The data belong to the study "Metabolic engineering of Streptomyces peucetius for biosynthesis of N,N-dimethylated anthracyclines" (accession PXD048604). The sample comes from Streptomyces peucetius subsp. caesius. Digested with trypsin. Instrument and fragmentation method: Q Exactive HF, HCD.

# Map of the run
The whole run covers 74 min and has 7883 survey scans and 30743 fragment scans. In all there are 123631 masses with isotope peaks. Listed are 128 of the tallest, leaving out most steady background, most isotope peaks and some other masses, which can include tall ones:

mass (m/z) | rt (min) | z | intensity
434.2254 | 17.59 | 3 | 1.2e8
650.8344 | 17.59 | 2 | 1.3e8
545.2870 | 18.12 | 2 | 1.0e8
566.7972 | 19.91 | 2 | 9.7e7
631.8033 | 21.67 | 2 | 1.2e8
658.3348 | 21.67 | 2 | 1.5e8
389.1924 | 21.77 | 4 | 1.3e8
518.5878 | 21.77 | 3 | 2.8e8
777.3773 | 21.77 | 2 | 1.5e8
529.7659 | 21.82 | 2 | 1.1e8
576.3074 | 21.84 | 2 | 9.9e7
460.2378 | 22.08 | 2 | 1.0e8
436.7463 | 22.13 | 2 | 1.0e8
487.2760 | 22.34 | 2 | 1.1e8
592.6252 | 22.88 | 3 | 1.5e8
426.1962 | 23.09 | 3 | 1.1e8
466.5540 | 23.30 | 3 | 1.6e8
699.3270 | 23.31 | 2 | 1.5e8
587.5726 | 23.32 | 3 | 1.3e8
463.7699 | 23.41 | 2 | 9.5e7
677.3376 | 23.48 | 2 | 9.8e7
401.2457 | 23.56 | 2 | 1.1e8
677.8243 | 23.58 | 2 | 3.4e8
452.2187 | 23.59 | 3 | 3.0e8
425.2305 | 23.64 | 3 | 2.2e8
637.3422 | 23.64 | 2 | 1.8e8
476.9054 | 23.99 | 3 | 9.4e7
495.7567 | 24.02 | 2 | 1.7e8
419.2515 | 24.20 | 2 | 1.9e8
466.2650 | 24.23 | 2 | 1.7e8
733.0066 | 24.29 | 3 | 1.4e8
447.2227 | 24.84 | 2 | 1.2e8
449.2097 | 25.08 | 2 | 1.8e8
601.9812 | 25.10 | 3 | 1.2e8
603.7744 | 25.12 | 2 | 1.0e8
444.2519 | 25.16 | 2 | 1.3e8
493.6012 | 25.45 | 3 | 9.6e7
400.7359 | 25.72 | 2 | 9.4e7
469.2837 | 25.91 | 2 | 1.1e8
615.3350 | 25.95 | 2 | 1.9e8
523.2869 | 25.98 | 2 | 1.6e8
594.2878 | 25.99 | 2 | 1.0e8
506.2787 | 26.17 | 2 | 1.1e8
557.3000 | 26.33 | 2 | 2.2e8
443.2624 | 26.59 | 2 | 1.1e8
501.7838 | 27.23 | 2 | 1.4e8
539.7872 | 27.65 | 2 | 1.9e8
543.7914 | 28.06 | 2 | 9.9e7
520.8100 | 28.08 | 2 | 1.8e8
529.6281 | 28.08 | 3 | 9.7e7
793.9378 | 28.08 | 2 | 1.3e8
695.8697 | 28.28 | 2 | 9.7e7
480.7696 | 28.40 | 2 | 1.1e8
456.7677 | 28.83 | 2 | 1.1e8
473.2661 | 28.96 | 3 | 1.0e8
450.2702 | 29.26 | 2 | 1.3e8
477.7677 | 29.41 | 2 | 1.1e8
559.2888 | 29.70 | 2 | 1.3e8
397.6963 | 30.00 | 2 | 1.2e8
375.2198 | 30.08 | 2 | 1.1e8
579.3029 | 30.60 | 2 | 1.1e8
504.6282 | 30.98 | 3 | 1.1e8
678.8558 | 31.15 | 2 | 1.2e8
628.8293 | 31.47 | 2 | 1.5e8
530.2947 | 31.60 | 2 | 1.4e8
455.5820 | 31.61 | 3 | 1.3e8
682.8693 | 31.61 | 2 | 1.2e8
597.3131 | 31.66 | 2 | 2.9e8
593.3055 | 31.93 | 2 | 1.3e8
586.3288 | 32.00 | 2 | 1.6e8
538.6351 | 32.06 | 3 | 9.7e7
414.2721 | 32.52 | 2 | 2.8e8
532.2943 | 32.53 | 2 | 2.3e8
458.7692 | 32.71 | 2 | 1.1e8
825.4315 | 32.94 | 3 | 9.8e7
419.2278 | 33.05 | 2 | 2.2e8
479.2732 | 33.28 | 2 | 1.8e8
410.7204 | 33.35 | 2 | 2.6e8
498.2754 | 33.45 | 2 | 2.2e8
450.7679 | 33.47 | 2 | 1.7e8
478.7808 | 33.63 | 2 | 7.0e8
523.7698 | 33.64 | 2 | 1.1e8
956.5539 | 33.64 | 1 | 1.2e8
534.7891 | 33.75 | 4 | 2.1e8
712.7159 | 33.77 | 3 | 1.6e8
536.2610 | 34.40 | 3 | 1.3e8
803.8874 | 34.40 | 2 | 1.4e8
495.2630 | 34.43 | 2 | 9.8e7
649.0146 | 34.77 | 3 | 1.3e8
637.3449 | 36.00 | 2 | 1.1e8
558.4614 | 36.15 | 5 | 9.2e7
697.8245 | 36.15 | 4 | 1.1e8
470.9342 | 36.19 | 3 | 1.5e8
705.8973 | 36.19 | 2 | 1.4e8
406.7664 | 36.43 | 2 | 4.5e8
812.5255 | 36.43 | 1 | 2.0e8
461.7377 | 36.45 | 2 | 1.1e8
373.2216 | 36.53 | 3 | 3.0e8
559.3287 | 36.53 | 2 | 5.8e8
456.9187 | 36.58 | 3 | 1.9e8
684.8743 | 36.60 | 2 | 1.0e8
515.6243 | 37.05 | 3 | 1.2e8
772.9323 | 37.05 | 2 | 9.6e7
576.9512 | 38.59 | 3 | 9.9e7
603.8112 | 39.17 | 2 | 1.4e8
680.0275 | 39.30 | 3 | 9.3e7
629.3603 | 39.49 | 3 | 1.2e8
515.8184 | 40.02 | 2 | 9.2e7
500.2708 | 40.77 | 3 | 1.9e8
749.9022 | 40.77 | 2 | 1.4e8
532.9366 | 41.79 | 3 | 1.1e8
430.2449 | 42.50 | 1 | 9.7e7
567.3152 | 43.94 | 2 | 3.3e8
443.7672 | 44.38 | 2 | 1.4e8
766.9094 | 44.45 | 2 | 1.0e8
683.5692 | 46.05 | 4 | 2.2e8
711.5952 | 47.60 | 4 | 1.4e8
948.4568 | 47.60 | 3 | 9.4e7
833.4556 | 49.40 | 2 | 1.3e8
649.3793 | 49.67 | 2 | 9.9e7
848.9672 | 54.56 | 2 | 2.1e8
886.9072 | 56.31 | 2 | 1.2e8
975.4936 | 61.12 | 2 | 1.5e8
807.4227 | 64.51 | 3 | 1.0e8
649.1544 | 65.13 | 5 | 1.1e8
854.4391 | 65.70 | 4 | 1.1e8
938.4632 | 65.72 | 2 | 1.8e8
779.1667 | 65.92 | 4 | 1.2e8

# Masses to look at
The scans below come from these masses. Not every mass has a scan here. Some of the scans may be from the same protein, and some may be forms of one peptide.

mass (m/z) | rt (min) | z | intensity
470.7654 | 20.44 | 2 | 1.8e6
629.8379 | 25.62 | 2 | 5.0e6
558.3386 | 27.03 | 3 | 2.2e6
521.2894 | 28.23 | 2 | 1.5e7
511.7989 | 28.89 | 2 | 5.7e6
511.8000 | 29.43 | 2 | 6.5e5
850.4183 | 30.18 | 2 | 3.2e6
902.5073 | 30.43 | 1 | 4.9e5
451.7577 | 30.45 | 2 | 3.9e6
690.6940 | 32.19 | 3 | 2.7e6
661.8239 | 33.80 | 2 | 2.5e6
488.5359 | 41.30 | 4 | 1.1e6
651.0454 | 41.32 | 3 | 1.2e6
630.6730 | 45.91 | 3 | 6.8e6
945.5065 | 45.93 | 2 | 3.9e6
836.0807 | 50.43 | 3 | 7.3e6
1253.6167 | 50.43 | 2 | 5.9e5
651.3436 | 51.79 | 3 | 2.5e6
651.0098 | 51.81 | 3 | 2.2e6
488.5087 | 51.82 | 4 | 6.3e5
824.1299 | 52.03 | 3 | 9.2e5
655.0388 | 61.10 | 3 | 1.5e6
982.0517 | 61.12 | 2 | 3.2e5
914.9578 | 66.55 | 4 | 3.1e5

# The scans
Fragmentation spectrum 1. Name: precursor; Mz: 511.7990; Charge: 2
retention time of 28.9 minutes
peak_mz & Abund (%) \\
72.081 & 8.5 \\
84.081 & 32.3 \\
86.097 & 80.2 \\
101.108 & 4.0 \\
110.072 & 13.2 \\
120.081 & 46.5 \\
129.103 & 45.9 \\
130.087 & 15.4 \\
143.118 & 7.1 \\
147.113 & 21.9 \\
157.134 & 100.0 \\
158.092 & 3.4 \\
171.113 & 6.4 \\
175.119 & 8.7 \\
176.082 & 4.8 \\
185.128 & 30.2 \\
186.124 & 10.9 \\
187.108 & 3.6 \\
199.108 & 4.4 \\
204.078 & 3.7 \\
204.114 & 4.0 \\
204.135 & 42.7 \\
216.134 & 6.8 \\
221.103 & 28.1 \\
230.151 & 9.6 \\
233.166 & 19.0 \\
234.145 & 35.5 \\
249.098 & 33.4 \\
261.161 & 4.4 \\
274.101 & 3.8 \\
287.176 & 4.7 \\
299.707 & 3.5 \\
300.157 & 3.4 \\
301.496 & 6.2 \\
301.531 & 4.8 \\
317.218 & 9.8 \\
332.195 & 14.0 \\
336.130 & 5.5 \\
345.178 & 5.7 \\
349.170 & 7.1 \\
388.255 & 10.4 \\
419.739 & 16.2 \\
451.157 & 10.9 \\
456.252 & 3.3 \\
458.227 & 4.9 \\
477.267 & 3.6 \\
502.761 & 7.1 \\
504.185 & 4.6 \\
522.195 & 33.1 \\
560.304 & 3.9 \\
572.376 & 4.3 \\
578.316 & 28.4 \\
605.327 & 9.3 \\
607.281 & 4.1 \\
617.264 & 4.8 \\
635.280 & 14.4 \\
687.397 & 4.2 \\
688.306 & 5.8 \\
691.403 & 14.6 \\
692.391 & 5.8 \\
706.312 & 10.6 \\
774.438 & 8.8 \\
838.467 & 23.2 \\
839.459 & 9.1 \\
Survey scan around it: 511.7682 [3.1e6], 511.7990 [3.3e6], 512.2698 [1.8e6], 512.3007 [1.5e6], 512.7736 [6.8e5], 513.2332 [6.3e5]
What it could be: {"AIFLTKDSK": "99%"}
Labelled peaks:
84.081 imm. K-NH3
86.097 imm. L/I
101.108 imm. K
120.081 imm. F
129.103 y1-H2O
130.087 y1-NH3
147.113 y1
157.134 a2
185.128 b2
216.134 y2-H2O
230.151 int(TK)
233.166 int(IF-CO)
234.145 y2
261.161 int(IF)
332.195 b3
345.178 int(TKD)
349.170 y3
419.739 y7++
477.267 y4
560.304 y5-H2O
578.316 y5
691.403 y6
838.467 y7

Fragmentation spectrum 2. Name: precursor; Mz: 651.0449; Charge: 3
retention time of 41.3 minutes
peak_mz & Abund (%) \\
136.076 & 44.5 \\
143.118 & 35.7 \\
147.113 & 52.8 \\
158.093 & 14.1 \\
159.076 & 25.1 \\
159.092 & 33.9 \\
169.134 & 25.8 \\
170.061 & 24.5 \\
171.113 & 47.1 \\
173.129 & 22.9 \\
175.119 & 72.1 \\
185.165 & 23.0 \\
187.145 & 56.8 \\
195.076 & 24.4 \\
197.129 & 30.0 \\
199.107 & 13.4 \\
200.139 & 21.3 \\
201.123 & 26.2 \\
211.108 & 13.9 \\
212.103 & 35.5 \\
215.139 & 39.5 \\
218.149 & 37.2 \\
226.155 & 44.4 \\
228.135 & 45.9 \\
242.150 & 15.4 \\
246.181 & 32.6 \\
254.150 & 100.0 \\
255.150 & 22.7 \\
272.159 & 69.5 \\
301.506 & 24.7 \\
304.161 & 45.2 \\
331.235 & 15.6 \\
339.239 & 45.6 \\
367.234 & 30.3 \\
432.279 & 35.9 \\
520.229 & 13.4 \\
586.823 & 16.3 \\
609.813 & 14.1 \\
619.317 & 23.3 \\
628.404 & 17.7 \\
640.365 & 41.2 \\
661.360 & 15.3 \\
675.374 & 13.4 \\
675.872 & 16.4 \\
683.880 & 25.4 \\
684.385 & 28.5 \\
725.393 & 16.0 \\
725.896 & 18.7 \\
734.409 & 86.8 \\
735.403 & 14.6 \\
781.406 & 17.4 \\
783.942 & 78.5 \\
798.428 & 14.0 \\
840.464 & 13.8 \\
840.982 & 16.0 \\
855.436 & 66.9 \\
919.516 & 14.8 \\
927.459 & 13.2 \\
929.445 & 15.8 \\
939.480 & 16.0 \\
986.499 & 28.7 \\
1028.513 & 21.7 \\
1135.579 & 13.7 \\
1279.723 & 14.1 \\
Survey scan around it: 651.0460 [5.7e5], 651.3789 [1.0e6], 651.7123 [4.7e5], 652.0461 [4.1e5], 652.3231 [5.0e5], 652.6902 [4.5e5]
What it could be: {"LGTLVTSPNFRHPVTLAK": "99%"}
Labelled peaks:
143.118 a2
147.113 y1
171.113 b2
200.139 y2-H2O
201.123 y2-NH3
218.149 y2
254.150 b3-H2O
272.159 b3
331.235 y3
367.234 b4-H2O
432.279 y4
628.404 y6
640.365 y11++
675.374 y12-NH3++
675.872 y12-NH3++ isotope
683.880 y12++
684.385 y12++ isotope
725.393 y13-H2O++
725.896 y13-NH3++
734.409 y13++
783.942 y14++
919.516 y17++
1279.723 y11

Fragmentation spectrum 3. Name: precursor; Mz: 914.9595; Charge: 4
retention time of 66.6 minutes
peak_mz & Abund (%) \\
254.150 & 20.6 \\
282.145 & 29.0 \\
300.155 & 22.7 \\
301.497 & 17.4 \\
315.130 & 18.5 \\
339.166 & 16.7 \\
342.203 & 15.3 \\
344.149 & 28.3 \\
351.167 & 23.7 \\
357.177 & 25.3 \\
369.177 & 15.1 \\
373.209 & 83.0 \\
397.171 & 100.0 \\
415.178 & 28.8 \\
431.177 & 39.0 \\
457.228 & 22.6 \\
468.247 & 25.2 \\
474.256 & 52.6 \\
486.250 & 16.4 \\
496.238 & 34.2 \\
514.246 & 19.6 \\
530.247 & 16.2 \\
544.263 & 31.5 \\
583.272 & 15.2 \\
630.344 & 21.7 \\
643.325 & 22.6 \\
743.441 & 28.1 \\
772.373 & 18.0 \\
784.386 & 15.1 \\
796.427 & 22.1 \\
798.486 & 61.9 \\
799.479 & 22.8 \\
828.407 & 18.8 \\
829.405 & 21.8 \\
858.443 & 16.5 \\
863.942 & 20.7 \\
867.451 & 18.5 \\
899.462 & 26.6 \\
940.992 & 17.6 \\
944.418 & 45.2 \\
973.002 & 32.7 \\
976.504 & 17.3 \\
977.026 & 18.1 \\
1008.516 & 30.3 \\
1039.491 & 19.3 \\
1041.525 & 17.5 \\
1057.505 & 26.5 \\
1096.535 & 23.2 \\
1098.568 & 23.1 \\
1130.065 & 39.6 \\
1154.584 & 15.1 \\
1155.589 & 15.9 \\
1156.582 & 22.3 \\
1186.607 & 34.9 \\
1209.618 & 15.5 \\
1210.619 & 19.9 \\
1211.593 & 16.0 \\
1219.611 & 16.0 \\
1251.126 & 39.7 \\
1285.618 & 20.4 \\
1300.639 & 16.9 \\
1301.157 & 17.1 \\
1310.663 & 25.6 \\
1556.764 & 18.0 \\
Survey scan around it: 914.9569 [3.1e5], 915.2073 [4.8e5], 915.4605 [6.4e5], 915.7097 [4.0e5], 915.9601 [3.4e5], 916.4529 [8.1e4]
What it could be: {"EGLDVSDLDLVEINEAFAAVAHQSM[+15.9949]KDLGVTPEK": "99%"}
Labelled peaks:
282.145 b3-H2O
300.155 b3
315.130 int(NEA)
339.166 int(EIN-H2O)
342.203 int(LDL)
357.177 int(EIN)
373.209 y3
397.171 b4-H2O
415.178 b4
431.177 int(SDLD)
457.228 y4-NH3
474.256 y4
496.238 b5-H2O
514.246 b5
583.272 b6-H2O
630.344 y6
743.441 y7
829.405 b8
858.443 y8
863.942 y16++
867.451 y24+++
899.462 y17++
940.992 y18-CH4SO++
944.418 b9
973.002 y18++
1008.516 y19++
1039.491 b10-H2O
1057.505 b10
1130.065 y21++
1156.582 b11
1186.607 y22++
1219.611 parent+++
1251.126 y23++
1285.618 b12
1300.639 y24++
1556.764 y14

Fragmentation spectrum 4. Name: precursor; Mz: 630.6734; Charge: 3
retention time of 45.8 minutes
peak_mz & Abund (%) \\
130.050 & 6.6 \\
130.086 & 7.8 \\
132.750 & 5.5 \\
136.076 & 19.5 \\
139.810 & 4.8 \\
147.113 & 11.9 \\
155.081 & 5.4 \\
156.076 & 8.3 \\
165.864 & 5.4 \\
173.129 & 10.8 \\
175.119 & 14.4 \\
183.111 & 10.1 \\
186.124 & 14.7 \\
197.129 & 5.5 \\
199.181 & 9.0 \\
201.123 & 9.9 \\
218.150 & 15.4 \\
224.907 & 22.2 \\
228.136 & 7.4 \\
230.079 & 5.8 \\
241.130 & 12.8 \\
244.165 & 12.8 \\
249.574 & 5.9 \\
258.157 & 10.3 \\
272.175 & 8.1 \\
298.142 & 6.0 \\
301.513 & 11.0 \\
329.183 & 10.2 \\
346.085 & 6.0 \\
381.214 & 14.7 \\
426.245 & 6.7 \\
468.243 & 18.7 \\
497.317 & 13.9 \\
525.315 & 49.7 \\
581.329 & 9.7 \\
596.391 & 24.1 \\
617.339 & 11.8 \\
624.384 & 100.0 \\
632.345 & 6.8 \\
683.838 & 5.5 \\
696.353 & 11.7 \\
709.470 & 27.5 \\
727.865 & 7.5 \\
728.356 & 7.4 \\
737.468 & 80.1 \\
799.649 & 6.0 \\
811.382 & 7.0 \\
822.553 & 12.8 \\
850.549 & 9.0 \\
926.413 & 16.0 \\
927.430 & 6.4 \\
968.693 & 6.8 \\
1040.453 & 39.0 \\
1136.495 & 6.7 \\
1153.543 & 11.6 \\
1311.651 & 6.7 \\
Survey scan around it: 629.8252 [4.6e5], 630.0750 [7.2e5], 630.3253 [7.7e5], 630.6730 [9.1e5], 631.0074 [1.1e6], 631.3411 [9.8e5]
What it could be: {"TRPAVVLLNDDDLSYAK": "99%"}
Labelled peaks:
130.086 y1-NH3
136.076 imm. Y
147.113 y1
201.123 y2-NH3
218.150 y2
228.136 int(LN)
230.079 int(ND)
241.130 b2-NH3
258.157 b2
381.214 y3
426.245 b4
468.243 y4
497.317 a5
525.315 b5
581.329 y5
596.391 a6
624.384 b6
696.353 y6
709.470 a7
737.468 b7
811.382 y7
822.553 a8
850.549 b8
926.413 y8
1040.453 y9
1153.543 y10

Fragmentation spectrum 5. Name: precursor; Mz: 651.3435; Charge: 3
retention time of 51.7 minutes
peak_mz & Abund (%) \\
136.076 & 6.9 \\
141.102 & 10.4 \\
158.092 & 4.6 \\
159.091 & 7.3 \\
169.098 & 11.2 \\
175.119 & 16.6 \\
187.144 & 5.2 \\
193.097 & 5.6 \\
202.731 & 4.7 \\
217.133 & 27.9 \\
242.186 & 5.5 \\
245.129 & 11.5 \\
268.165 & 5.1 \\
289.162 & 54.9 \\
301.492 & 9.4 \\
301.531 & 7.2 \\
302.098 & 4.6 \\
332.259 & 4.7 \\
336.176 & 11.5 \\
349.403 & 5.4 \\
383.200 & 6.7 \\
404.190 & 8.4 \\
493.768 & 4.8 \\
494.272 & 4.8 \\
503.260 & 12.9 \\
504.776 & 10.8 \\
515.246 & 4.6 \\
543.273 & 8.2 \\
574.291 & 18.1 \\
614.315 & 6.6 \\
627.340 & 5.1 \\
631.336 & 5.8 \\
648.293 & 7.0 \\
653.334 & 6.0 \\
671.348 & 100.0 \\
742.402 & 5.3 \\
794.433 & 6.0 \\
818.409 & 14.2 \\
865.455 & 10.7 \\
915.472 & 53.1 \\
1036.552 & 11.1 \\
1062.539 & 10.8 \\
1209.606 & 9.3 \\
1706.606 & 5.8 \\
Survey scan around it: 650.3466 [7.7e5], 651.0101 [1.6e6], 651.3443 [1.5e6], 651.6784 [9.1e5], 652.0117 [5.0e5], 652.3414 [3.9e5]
What it could be: {"KLGEDAKFFPFPAVDGGR via the M+1 peak": "99%"}
Labelled peaks:
141.102 b3-H2O++
158.092 y1-NH3
169.098 int(PA)
175.119 y1
217.133 int(FP-CO)
242.186 b2
245.129 int(FP)
268.165 int(PAV)
289.162 y3
302.098 int(GED)
336.176 y7++
404.190 y4
503.260 y5
543.273 b5
574.291 y6
614.315 b6
653.334 y7-H2O
671.348 y7
742.402 b7
818.409 y8
915.472 y9
1036.552 b9
1062.539 y10
1209.606 y11

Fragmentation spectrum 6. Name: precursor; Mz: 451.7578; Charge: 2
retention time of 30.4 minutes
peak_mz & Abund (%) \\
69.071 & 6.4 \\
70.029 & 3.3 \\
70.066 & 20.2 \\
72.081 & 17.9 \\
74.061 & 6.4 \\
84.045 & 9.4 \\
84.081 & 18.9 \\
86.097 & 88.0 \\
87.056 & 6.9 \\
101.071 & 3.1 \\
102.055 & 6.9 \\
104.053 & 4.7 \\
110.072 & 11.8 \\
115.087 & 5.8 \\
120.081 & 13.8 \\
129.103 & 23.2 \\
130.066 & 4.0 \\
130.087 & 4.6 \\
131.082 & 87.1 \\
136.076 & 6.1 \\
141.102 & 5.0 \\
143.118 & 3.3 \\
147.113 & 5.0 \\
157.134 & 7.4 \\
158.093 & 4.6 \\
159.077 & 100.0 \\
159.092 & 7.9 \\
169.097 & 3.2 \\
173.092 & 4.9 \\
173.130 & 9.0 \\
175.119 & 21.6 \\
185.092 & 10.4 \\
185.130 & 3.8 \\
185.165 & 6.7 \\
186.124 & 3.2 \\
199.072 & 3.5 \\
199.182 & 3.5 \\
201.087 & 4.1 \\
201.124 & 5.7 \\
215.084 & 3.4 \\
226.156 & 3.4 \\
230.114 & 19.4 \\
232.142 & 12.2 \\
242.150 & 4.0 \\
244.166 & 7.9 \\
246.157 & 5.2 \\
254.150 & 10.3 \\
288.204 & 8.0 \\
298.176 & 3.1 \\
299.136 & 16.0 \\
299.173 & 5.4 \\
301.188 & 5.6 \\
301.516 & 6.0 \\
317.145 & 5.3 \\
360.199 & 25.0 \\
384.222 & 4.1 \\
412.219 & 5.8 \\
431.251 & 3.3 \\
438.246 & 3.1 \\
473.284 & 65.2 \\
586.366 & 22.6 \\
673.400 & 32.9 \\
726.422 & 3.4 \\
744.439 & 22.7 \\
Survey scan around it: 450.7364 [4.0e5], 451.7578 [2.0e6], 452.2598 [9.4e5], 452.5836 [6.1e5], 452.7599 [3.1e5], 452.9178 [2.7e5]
What it could be: {"SAASILQGR": "99%"}
Labelled peaks:
84.045 imm. Q-NH3
86.097 imm. L/I
101.071 imm. Q
131.082 a2
158.093 y1-NH3
159.077 b2
173.130 int(SI-CO)
175.119 y1
201.124 int(SI)
230.114 b3
232.142 y2
242.150 int(LQ)
299.136 b4-H2O
299.173 int(LQG)
317.145 b4
360.199 y3
412.219 b5-H2O
473.284 y4
586.366 y5
673.400 y6
726.422 y7-H2O
744.439 y7

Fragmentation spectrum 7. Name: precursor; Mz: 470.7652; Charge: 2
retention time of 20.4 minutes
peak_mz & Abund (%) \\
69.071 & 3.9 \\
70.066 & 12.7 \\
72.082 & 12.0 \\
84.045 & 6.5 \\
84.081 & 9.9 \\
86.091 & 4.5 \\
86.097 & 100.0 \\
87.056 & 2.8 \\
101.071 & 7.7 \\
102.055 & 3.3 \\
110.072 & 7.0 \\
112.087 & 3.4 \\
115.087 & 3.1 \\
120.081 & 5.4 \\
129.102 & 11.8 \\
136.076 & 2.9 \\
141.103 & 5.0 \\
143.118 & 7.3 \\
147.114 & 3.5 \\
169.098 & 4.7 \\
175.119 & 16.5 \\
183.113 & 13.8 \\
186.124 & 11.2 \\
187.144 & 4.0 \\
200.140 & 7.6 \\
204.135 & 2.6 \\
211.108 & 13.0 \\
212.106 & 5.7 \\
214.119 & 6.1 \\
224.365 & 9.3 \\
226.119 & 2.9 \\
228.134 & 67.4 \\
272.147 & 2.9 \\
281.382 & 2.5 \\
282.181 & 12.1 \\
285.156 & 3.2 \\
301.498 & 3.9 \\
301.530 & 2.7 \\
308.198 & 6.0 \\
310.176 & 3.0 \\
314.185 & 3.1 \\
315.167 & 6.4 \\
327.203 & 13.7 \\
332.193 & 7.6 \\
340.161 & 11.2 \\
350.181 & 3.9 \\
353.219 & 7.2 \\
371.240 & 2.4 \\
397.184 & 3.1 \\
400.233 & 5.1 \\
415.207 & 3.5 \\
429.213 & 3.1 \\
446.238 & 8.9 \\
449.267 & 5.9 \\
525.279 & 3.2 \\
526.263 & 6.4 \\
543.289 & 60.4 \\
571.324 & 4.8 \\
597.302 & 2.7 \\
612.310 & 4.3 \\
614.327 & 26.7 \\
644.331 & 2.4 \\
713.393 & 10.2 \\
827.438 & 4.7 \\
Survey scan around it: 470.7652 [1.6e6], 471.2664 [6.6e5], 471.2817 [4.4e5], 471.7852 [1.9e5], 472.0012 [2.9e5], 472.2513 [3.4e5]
What it could be: {"INVAPNQGK": "99%"}
Labelled peaks:
70.066 imm. P
72.082 imm. V
84.045 imm. Q-NH3
84.081 imm. K-NH3
86.097 imm. L/I
87.056 imm. N
101.071 imm. Q
129.102 y1-H2O
141.103 int(AP-CO)
147.114 y1
169.098 int(AP)
186.124 y2-H2O
200.140 a2
204.135 y2
211.108 b2-NH3
214.119 int(NV)
228.134 b2
272.147 y5++
285.156 int(NVA)
310.176 b3-NH3
314.185 y3-H2O
315.167 y3-NH3
327.203 b3
332.193 y3
340.161 int(PNQ)
397.184 int(PNQG)
429.213 y4-NH3
446.238 y4
526.263 y5-NH3
543.289 y5
597.302 y6-NH3
614.327 y6
713.393 y7
827.438 y8

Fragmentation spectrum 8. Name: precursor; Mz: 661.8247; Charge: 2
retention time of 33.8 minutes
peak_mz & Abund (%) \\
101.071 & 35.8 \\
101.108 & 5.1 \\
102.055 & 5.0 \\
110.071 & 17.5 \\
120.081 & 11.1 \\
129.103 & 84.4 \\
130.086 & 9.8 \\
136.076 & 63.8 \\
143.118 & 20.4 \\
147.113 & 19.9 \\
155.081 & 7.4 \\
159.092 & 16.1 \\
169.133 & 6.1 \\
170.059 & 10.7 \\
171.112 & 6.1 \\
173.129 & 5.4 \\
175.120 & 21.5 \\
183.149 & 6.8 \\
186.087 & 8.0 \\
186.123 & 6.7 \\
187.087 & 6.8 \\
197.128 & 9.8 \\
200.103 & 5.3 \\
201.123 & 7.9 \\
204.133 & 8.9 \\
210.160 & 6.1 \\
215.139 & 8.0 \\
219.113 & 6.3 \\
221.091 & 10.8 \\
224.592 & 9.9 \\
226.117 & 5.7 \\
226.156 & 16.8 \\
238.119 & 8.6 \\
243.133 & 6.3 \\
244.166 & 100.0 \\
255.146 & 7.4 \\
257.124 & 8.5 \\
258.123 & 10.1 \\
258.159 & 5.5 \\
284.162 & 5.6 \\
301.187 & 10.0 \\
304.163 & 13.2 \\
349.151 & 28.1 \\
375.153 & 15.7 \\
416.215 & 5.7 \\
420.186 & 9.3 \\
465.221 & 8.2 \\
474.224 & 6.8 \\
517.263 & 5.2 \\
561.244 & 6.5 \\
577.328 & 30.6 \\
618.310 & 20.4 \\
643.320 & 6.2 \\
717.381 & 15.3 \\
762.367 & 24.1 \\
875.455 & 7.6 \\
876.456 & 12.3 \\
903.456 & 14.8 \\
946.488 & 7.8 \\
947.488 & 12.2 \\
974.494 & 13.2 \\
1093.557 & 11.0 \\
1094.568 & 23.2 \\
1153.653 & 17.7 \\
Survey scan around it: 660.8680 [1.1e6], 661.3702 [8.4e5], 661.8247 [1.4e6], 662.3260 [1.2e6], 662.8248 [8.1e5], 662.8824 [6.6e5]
What it could be: {"YGQAWVTTGDPK": "99%"}
Labelled peaks:
101.071 imm. Q
101.108 imm. K
129.103 y1-H2O
130.086 y1-NH3
136.076 imm. Y
147.113 y1
159.092 imm. W
221.091 b2
226.156 y2-H2O
244.166 y2
257.124 int(GQA)
349.151 b3
375.153 int(TTGD)
416.215 y4
420.186 b4
517.263 y5
618.310 y6
717.381 y7
903.456 y8
974.494 y9

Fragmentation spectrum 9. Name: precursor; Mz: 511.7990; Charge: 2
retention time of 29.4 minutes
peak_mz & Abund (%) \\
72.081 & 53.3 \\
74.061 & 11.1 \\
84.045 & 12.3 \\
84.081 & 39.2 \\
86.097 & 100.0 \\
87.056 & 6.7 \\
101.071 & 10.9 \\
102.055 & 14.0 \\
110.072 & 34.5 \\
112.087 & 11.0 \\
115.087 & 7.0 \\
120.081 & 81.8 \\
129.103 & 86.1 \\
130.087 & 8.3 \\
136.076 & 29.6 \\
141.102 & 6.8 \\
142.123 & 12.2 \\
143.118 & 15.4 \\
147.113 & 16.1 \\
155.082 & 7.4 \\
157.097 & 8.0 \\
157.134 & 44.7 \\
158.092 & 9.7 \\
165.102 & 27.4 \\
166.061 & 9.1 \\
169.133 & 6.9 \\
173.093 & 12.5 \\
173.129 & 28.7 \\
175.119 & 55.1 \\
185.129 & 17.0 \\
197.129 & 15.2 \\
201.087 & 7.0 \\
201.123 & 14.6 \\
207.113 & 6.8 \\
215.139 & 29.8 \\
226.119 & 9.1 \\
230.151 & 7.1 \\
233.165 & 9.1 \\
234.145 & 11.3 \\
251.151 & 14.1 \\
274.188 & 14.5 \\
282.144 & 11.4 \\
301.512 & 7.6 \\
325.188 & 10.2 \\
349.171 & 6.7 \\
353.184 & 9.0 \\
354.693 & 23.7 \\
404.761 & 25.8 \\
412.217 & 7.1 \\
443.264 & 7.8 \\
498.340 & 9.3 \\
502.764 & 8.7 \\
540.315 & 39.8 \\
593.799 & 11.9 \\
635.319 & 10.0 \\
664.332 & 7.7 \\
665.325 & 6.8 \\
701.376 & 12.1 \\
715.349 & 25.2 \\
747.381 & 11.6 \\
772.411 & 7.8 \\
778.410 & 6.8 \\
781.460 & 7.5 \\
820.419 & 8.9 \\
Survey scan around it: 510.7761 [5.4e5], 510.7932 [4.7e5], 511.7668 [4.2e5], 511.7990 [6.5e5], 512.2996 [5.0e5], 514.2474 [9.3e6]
Same precursor as scan 1. Recurring here: that scan's b2, y1, y2 and y3.
What it could be: {"AIFLTKDSK": "95%"}
Labelled peaks:
74.061 imm. T
84.081 imm. K-NH3
86.097 imm. L/I
120.081 imm. F
129.103 y1-H2O
130.087 y1-NH3
147.113 y1
157.134 a2
185.129 b2
234.145 y2
349.171 y3
772.411 b7-NH3

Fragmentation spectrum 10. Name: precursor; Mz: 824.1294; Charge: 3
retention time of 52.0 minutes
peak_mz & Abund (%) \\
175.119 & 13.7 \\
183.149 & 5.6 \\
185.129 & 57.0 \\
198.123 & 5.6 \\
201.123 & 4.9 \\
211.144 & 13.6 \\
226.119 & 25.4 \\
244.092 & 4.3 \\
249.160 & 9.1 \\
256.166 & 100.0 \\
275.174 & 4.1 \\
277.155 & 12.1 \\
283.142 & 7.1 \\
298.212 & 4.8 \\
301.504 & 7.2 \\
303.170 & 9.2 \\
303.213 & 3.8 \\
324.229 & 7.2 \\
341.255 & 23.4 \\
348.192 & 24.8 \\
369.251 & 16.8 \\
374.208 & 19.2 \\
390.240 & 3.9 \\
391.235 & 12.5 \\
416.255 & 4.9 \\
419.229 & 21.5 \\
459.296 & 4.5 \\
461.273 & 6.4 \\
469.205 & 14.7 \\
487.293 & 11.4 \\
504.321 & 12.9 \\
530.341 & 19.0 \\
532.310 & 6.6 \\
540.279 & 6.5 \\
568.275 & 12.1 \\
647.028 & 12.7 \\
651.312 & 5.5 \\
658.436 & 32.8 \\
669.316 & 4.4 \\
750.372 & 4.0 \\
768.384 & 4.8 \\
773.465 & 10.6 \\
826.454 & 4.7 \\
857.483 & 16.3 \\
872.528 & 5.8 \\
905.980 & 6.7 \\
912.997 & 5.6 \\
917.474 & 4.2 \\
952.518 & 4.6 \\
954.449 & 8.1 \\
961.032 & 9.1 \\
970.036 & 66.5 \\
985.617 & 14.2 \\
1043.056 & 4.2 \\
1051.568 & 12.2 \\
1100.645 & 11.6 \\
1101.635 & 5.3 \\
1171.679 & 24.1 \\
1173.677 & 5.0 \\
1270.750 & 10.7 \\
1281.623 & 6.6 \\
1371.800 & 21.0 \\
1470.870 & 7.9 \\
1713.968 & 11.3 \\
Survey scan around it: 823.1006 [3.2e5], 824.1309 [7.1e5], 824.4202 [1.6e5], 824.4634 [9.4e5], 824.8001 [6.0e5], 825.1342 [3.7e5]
What it could be: {"LAALYPQGGEVTVADLVGK[+58.0055]GAVRK": "60%"}
Labelled peaks:
185.129 b2
198.123 int(PQ-CO)
201.123 int(VT)
226.119 int(PQ)
244.092 int(GGE)
249.160 int(LY-CO)
256.166 b3
277.155 int(LY)
283.142 int(PQG)
303.213 y2
341.255 a4
348.192 int(ALY)
369.251 b4
374.208 int(LYP)
419.229 int(AALY)
469.205 int(PQGGE)
504.321 a5
530.341 y5
532.310 b5
568.275 int(PQGGEV)
773.465 y7
857.483 y17++
872.528 y8
912.997 y18-NH3++
961.032 y19-H2O++
970.036 y19++
985.617 y9
1043.056 y20-NH3++
1051.568 y20++
1100.645 y10
1171.679 y11
1270.750 y12
1371.800 y13
1470.870 y14

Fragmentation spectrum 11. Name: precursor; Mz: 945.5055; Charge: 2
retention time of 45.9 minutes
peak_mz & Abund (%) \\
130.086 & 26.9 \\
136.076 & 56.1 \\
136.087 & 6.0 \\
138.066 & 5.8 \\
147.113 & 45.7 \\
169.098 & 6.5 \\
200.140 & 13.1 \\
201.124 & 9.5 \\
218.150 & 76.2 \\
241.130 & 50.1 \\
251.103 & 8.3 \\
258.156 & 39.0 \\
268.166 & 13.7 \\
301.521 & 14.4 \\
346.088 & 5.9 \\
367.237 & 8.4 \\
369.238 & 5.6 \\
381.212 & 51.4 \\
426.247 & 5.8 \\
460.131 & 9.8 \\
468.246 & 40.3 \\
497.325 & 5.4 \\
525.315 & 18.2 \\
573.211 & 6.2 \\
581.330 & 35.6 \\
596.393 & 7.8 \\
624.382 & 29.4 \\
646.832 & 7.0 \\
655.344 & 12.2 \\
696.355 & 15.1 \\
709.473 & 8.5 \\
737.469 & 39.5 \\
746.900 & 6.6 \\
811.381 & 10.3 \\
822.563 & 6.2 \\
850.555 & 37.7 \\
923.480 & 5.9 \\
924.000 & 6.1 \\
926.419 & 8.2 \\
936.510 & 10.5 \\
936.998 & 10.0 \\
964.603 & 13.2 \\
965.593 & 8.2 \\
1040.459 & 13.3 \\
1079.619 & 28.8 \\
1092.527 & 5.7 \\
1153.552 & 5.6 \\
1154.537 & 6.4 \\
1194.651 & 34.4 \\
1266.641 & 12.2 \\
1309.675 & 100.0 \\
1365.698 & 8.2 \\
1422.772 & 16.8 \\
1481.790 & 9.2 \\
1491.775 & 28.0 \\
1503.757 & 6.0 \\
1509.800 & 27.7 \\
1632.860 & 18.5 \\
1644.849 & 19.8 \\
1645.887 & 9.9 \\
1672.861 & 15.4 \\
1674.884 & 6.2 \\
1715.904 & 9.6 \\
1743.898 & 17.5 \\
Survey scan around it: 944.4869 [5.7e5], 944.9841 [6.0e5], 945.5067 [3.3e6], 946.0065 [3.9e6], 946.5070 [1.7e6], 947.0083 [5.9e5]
The same neutral mass as scan 4, in a different charge state and at about the same time. Shared peaks include that scan's y3, y4, y5, y6, y7, y8, y9 and y10.
What it could be: {"TRPAVVLLNDDDLSYAK": "99%"}
Labelled peaks:
130.086 y1-NH3
136.076 imm. Y
147.113 y1
169.098 int(PA)
200.140 y2-H2O
201.124 y2-NH3
218.150 y2
241.130 b2-NH3
251.103 int(SY)
258.156 b2
268.166 int(PAV)
346.088 int(DDD)
367.237 int(PAVV)
381.212 y3
426.247 b4
460.131 int(NDDD)
468.246 y4
497.325 a5
525.315 b5
581.330 y5
596.393 a6
624.382 b6
646.832 b12-NH3++
655.344 b12++
696.355 y6
709.473 a7
737.469 b7
746.900 b14-NH3++
811.381 y7
822.563 a8
850.555 b8
926.419 y8
936.510 parent-H2O++
936.998 parent-NH3++
964.603 b9
1040.459 y9
1079.619 b10
1153.552 y10
1194.651 b11
1266.641 y11
1309.675 b12
1365.698 y12
1422.772 b13
1491.775 b14-H2O
1509.800 b14
1632.860 y15
1672.861 b15
1715.904 a16
1743.898 b16

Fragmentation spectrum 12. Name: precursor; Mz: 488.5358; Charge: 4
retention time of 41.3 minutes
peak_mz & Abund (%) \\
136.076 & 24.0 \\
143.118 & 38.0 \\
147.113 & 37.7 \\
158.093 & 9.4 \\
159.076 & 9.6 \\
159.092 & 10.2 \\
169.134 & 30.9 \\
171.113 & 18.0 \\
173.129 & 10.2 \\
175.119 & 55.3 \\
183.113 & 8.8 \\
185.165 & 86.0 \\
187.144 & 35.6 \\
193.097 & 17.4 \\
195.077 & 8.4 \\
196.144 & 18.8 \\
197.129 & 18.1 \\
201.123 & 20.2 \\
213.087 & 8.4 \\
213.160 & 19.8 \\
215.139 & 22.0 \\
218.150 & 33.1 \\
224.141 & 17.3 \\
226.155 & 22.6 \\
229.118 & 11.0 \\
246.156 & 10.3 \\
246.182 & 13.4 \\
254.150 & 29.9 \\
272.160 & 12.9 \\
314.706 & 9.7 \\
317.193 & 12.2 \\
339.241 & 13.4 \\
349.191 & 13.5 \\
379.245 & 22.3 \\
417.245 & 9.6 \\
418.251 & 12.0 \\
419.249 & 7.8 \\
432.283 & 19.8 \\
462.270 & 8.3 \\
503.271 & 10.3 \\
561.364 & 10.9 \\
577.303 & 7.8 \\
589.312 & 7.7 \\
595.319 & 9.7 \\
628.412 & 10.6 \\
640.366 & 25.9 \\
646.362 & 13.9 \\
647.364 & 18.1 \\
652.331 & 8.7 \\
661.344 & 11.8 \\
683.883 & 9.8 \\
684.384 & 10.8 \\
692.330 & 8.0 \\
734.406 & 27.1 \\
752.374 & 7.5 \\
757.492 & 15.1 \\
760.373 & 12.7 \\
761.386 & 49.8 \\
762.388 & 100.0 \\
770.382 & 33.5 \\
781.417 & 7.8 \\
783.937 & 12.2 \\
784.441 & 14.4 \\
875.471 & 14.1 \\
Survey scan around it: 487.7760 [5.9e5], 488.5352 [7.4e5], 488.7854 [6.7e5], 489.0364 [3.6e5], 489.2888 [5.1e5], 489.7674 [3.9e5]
The same neutral mass as scan 2, at another charge and at about the same time. Recurring here: scan 2's b3, y1, y2, y4, y11++, y12++, y13++ and y14++.
What it could be: {"LGTLVTSPNFRHPVTLAK": "99%"}
Labelled peaks:
143.118 a2
147.113 y1
171.113 b2
201.123 y2-NH3
218.150 y2
254.150 b3-H2O
272.160 b3
314.706 y6++
432.283 y4
640.366 y11++
652.331 int(PNFRH)
683.883 y12++
684.384 y12++ isotope
734.406 y13++
783.937 y14++
784.441 y14++ isotope

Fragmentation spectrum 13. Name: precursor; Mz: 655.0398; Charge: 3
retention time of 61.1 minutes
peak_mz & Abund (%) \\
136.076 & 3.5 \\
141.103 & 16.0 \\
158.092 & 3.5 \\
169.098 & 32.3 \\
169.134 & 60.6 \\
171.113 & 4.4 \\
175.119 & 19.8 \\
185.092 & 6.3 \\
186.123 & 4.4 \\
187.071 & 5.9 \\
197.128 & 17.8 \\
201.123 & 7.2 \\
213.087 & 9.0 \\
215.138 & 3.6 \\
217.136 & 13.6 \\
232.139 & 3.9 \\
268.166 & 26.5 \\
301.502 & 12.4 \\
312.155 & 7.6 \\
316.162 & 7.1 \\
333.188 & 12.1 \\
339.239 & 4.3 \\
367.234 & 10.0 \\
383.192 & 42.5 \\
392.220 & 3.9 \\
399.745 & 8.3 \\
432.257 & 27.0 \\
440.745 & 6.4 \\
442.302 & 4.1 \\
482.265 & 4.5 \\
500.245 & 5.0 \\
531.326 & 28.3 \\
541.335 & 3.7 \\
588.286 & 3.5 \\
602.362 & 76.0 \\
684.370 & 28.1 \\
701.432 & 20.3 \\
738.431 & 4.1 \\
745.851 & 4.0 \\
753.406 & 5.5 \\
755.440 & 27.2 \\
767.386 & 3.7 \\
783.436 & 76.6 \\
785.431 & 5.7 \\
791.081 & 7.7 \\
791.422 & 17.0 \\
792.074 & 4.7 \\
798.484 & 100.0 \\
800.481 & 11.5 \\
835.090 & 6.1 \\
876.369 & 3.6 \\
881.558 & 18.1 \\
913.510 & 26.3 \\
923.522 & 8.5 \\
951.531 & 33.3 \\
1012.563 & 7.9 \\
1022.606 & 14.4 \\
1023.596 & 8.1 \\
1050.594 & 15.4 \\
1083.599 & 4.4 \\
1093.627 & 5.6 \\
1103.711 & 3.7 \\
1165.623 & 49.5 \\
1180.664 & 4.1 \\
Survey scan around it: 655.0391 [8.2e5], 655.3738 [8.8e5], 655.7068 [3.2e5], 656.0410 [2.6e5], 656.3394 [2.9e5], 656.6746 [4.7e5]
What it could be: {"DLDRLAVPAVDPVAVVTGR": "99%"}
Labelled peaks:
141.103 int(PA-CO)
158.092 y1-NH3
169.098 int(PA)
169.134 int(VP-CO)
171.113 int(AV)
175.119 y1
185.092 int(DP-CO)
197.128 int(VP)
201.123 a2
213.087 int(DP)
232.139 y2
268.166 int(AVP)
312.155 int(VDP)
316.162 y3-NH3
333.188 y3
367.234 int(VPAV)
383.192 int(PAVD)
392.220 b7++
399.745 y8++
432.257 y4
440.745 b8++
500.245 b4
531.326 y5
602.362 y6
684.370 b6
701.432 y7
755.440 a7
783.436 b7
798.484 y8
913.510 y9
951.531 b9
1050.594 b10
1165.623 b11
1180.664 y12

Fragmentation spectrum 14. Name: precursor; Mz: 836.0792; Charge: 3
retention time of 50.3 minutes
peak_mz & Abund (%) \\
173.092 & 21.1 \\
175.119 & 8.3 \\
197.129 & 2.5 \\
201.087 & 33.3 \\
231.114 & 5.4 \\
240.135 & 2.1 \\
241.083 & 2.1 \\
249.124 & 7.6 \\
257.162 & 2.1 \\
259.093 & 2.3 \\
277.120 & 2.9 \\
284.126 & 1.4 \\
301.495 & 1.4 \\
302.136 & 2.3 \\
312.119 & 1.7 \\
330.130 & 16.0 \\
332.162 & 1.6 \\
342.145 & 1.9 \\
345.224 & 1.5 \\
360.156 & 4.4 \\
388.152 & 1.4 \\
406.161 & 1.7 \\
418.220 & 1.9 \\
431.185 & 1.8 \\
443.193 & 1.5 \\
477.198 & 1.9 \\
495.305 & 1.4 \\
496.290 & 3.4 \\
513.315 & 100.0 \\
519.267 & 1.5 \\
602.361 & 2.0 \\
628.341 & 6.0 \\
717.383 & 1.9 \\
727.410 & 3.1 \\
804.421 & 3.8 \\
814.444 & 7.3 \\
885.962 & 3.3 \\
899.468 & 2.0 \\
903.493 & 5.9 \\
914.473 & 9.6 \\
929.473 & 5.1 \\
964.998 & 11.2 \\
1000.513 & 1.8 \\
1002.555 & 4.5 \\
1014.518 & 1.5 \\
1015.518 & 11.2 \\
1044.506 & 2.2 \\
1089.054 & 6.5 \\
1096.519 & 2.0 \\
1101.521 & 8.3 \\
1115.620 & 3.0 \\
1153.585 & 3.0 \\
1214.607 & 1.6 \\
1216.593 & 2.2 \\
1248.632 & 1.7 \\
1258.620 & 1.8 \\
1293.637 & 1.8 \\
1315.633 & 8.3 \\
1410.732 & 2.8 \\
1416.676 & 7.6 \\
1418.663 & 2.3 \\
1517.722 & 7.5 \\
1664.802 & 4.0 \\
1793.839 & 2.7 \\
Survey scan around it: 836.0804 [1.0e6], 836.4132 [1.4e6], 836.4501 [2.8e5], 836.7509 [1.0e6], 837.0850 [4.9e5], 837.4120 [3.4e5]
What it could be: {"AEEFTTGGFRPVIGDDSVDPAAVR": "99%"}
Labelled peaks:
173.092 a2
175.119 y1
197.129 int(PV)
201.087 b2
231.114 int(FT-H2O)
240.135 int(PAA)
241.083 int(EE-H2O)
249.124 int(FT)
257.162 y5++
259.093 int(EE)
277.120 int(EF)
284.126 int(DPA)
302.136 a3
312.119 b3-H2O
330.130 b3
345.224 y3
388.152 int(EEF-H2O)
406.161 int(EEF)
418.220 int(GGFR)
477.198 b4
496.290 y5-NH3
513.315 y5
628.341 y6
727.410 y7
814.444 y8
885.962 y17++
914.473 y18++
929.473 y9
964.998 y19++
1015.518 y20++
1044.506 y10
1089.054 y21++
1096.519 b10
1101.521 y11
1153.585 y22++
1214.607 y12
1410.732 y14
Likely interfering peptide: ALENELVVSDLQVSR, 2+, precursor 836.46. Ions: y5 602.361, y7 804.421, y8 903.493, y9 1002.555

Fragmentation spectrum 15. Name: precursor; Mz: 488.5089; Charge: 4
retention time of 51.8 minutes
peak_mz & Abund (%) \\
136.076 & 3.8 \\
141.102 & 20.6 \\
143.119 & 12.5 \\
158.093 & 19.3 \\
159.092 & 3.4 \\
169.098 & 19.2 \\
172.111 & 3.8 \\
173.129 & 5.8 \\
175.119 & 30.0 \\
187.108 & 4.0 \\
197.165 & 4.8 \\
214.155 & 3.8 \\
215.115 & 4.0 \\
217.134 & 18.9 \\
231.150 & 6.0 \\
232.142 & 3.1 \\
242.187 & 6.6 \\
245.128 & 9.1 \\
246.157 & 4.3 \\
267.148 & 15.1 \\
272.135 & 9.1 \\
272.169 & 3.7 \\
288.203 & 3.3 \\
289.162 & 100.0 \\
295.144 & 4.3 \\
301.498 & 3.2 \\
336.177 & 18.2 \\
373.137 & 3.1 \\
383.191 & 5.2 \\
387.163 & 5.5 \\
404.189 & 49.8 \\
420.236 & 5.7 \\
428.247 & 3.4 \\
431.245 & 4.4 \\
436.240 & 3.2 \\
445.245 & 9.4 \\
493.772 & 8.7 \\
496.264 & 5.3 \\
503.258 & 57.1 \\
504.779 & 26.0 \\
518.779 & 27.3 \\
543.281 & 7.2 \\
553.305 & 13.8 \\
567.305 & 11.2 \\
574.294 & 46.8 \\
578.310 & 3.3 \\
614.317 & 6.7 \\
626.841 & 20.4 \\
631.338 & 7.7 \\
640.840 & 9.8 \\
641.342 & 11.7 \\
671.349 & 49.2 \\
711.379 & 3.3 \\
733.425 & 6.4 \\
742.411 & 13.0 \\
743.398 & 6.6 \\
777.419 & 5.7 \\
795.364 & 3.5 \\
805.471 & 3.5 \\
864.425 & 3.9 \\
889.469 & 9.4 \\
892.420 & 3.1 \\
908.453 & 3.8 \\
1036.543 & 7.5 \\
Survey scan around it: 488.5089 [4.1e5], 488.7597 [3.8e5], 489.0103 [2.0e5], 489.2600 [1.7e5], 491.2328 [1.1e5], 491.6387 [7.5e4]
What it could be: {"KLGEDAKFFPFPAVDGGR": "99%"}
Labelled peaks:
141.102 b3-H2O++
158.093 y1-NH3
169.098 int(PA)
175.119 y1
215.115 y2-NH3
217.134 int(FP-CO)
232.142 y2
242.187 b2
245.128 int(FP)
267.148 int(FF-CO)
272.135 y3-NH3
289.162 y3
295.144 int(FF)
336.177 y7++
373.137 int(GEDA)
383.191 int(PAVD)
387.163 y4-NH3
404.189 y4
428.247 b4
436.240 b8-H2O++
445.245 b8++
503.258 y5
518.779 b9++
543.281 b5
567.305 b10++
574.294 y6
614.317 b6
640.840 b11++
641.342 b11++ isotope
671.349 y7
742.411 b7
1036.543 b9

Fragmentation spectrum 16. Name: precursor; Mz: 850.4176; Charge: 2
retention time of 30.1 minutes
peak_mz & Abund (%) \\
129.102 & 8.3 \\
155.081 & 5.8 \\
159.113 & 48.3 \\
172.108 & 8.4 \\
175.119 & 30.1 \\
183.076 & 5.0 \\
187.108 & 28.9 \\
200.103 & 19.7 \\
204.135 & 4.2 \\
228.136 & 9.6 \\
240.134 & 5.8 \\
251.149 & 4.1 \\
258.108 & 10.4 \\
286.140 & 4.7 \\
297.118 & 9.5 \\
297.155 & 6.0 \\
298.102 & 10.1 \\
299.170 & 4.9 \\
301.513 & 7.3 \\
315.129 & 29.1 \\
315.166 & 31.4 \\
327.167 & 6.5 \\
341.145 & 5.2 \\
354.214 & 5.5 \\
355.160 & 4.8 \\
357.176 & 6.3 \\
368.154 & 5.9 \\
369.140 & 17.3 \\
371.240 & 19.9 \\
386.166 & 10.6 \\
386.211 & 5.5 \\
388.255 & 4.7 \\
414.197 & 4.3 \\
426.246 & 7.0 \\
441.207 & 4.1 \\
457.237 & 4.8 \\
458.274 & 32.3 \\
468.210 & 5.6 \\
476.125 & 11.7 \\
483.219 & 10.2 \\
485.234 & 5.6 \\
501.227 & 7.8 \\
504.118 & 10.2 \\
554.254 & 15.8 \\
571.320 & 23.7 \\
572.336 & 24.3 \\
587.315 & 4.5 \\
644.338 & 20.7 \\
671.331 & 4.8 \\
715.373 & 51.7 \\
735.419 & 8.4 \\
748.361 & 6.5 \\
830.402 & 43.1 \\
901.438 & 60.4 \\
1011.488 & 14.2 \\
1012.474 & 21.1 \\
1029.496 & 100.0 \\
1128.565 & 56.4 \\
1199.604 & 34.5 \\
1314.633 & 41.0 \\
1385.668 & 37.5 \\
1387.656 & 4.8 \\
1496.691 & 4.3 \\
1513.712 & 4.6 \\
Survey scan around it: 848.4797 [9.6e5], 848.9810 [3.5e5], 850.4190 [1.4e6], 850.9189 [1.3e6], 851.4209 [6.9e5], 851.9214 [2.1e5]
What it could be: {"SVQADAVQADAGESPVR": "99%"}
Labelled peaks:
159.113 a2
172.108 int(QA-CO)
175.119 y1
187.108 b2
200.103 int(QA)
228.136 int(VQ)
258.108 int(ADA)
286.140 int(DAV)
297.155 b3-H2O
299.170 int(VQA)
315.129 int(QAD)
315.166 b3
354.214 y3-NH3
357.176 int(ADAV)
371.240 y3
386.166 int(QADA)
414.197 int(VQAD)
458.274 y4
483.219 b5-H2O
501.227 b5
554.254 b6-H2O
587.315 y5
644.338 y6
671.331 b7
715.373 y7
748.361 y15-H2O++
830.402 y8
901.438 y9
1011.488 y10-H2O
1012.474 y10-NH3
1029.496 y10
1128.565 y11
1199.604 y12
1314.633 y13
1385.668 y14
1496.691 y15-NH3
1513.712 y15

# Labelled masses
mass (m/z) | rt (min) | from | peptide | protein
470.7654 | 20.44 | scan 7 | INVAPNQGK | -
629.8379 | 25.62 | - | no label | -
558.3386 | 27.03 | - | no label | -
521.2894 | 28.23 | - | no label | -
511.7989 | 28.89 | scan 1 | AIFLTKDSK | -
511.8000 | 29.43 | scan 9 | AIFLTKDSK | -
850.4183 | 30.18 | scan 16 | SVQADAVQADAGESPVR | -
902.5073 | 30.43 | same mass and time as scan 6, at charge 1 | SAASILQGR | -
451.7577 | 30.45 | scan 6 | SAASILQGR | -
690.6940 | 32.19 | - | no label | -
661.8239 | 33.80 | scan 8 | YGQAWVTTGDPK | LLM class flavin-dependent oxidoreductase (A0ABY6IBB3)
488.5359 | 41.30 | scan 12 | LGTLVTSPNFRHPVTLAK | LLM class flavin-dependent oxidoreductase (A0ABY6IBB3)
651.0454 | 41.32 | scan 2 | LGTLVTSPNFRHPVTLAK | LLM class flavin-dependent oxidoreductase (A0ABY6IBB3)
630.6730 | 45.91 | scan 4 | TRPAVVLLNDDDLSYAK | -
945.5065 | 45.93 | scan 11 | TRPAVVLLNDDDLSYAK | -
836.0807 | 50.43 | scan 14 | AEEFTTGGFRPVIGDDSVDPAAVR | -
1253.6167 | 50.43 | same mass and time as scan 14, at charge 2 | AEEFTTGGFRPVIGDDSVDPAAVR | -
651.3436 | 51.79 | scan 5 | KLGEDAKFFPFPAVDGGR via the M+1 peak | -
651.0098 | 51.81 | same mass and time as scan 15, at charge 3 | KLGEDAKFFPFPAVDGGR | -
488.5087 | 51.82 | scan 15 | KLGEDAKFFPFPAVDGGR | -
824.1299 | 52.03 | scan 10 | LAALYPQGGEVTVADLVGK[+58.0055]GAVRK (uncertain) | -
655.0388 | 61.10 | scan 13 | DLDRLAVPAVDPVAVVTGR | -
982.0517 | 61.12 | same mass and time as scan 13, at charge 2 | DLDRLAVPAVDPVAVVTGR | -
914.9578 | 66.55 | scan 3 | EGLDVSDLDLVEINEAFAAVAHQSM[+15.9949]KDLGVTPEK | -

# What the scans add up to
- Scans 2, 8 and 12: 2 peptides of LLM class flavin-dependent oxidoreductase (OGH68_18330, A0ABY6IBB3). These scans cover residues 67-84 and 185-196 of its 299 residues.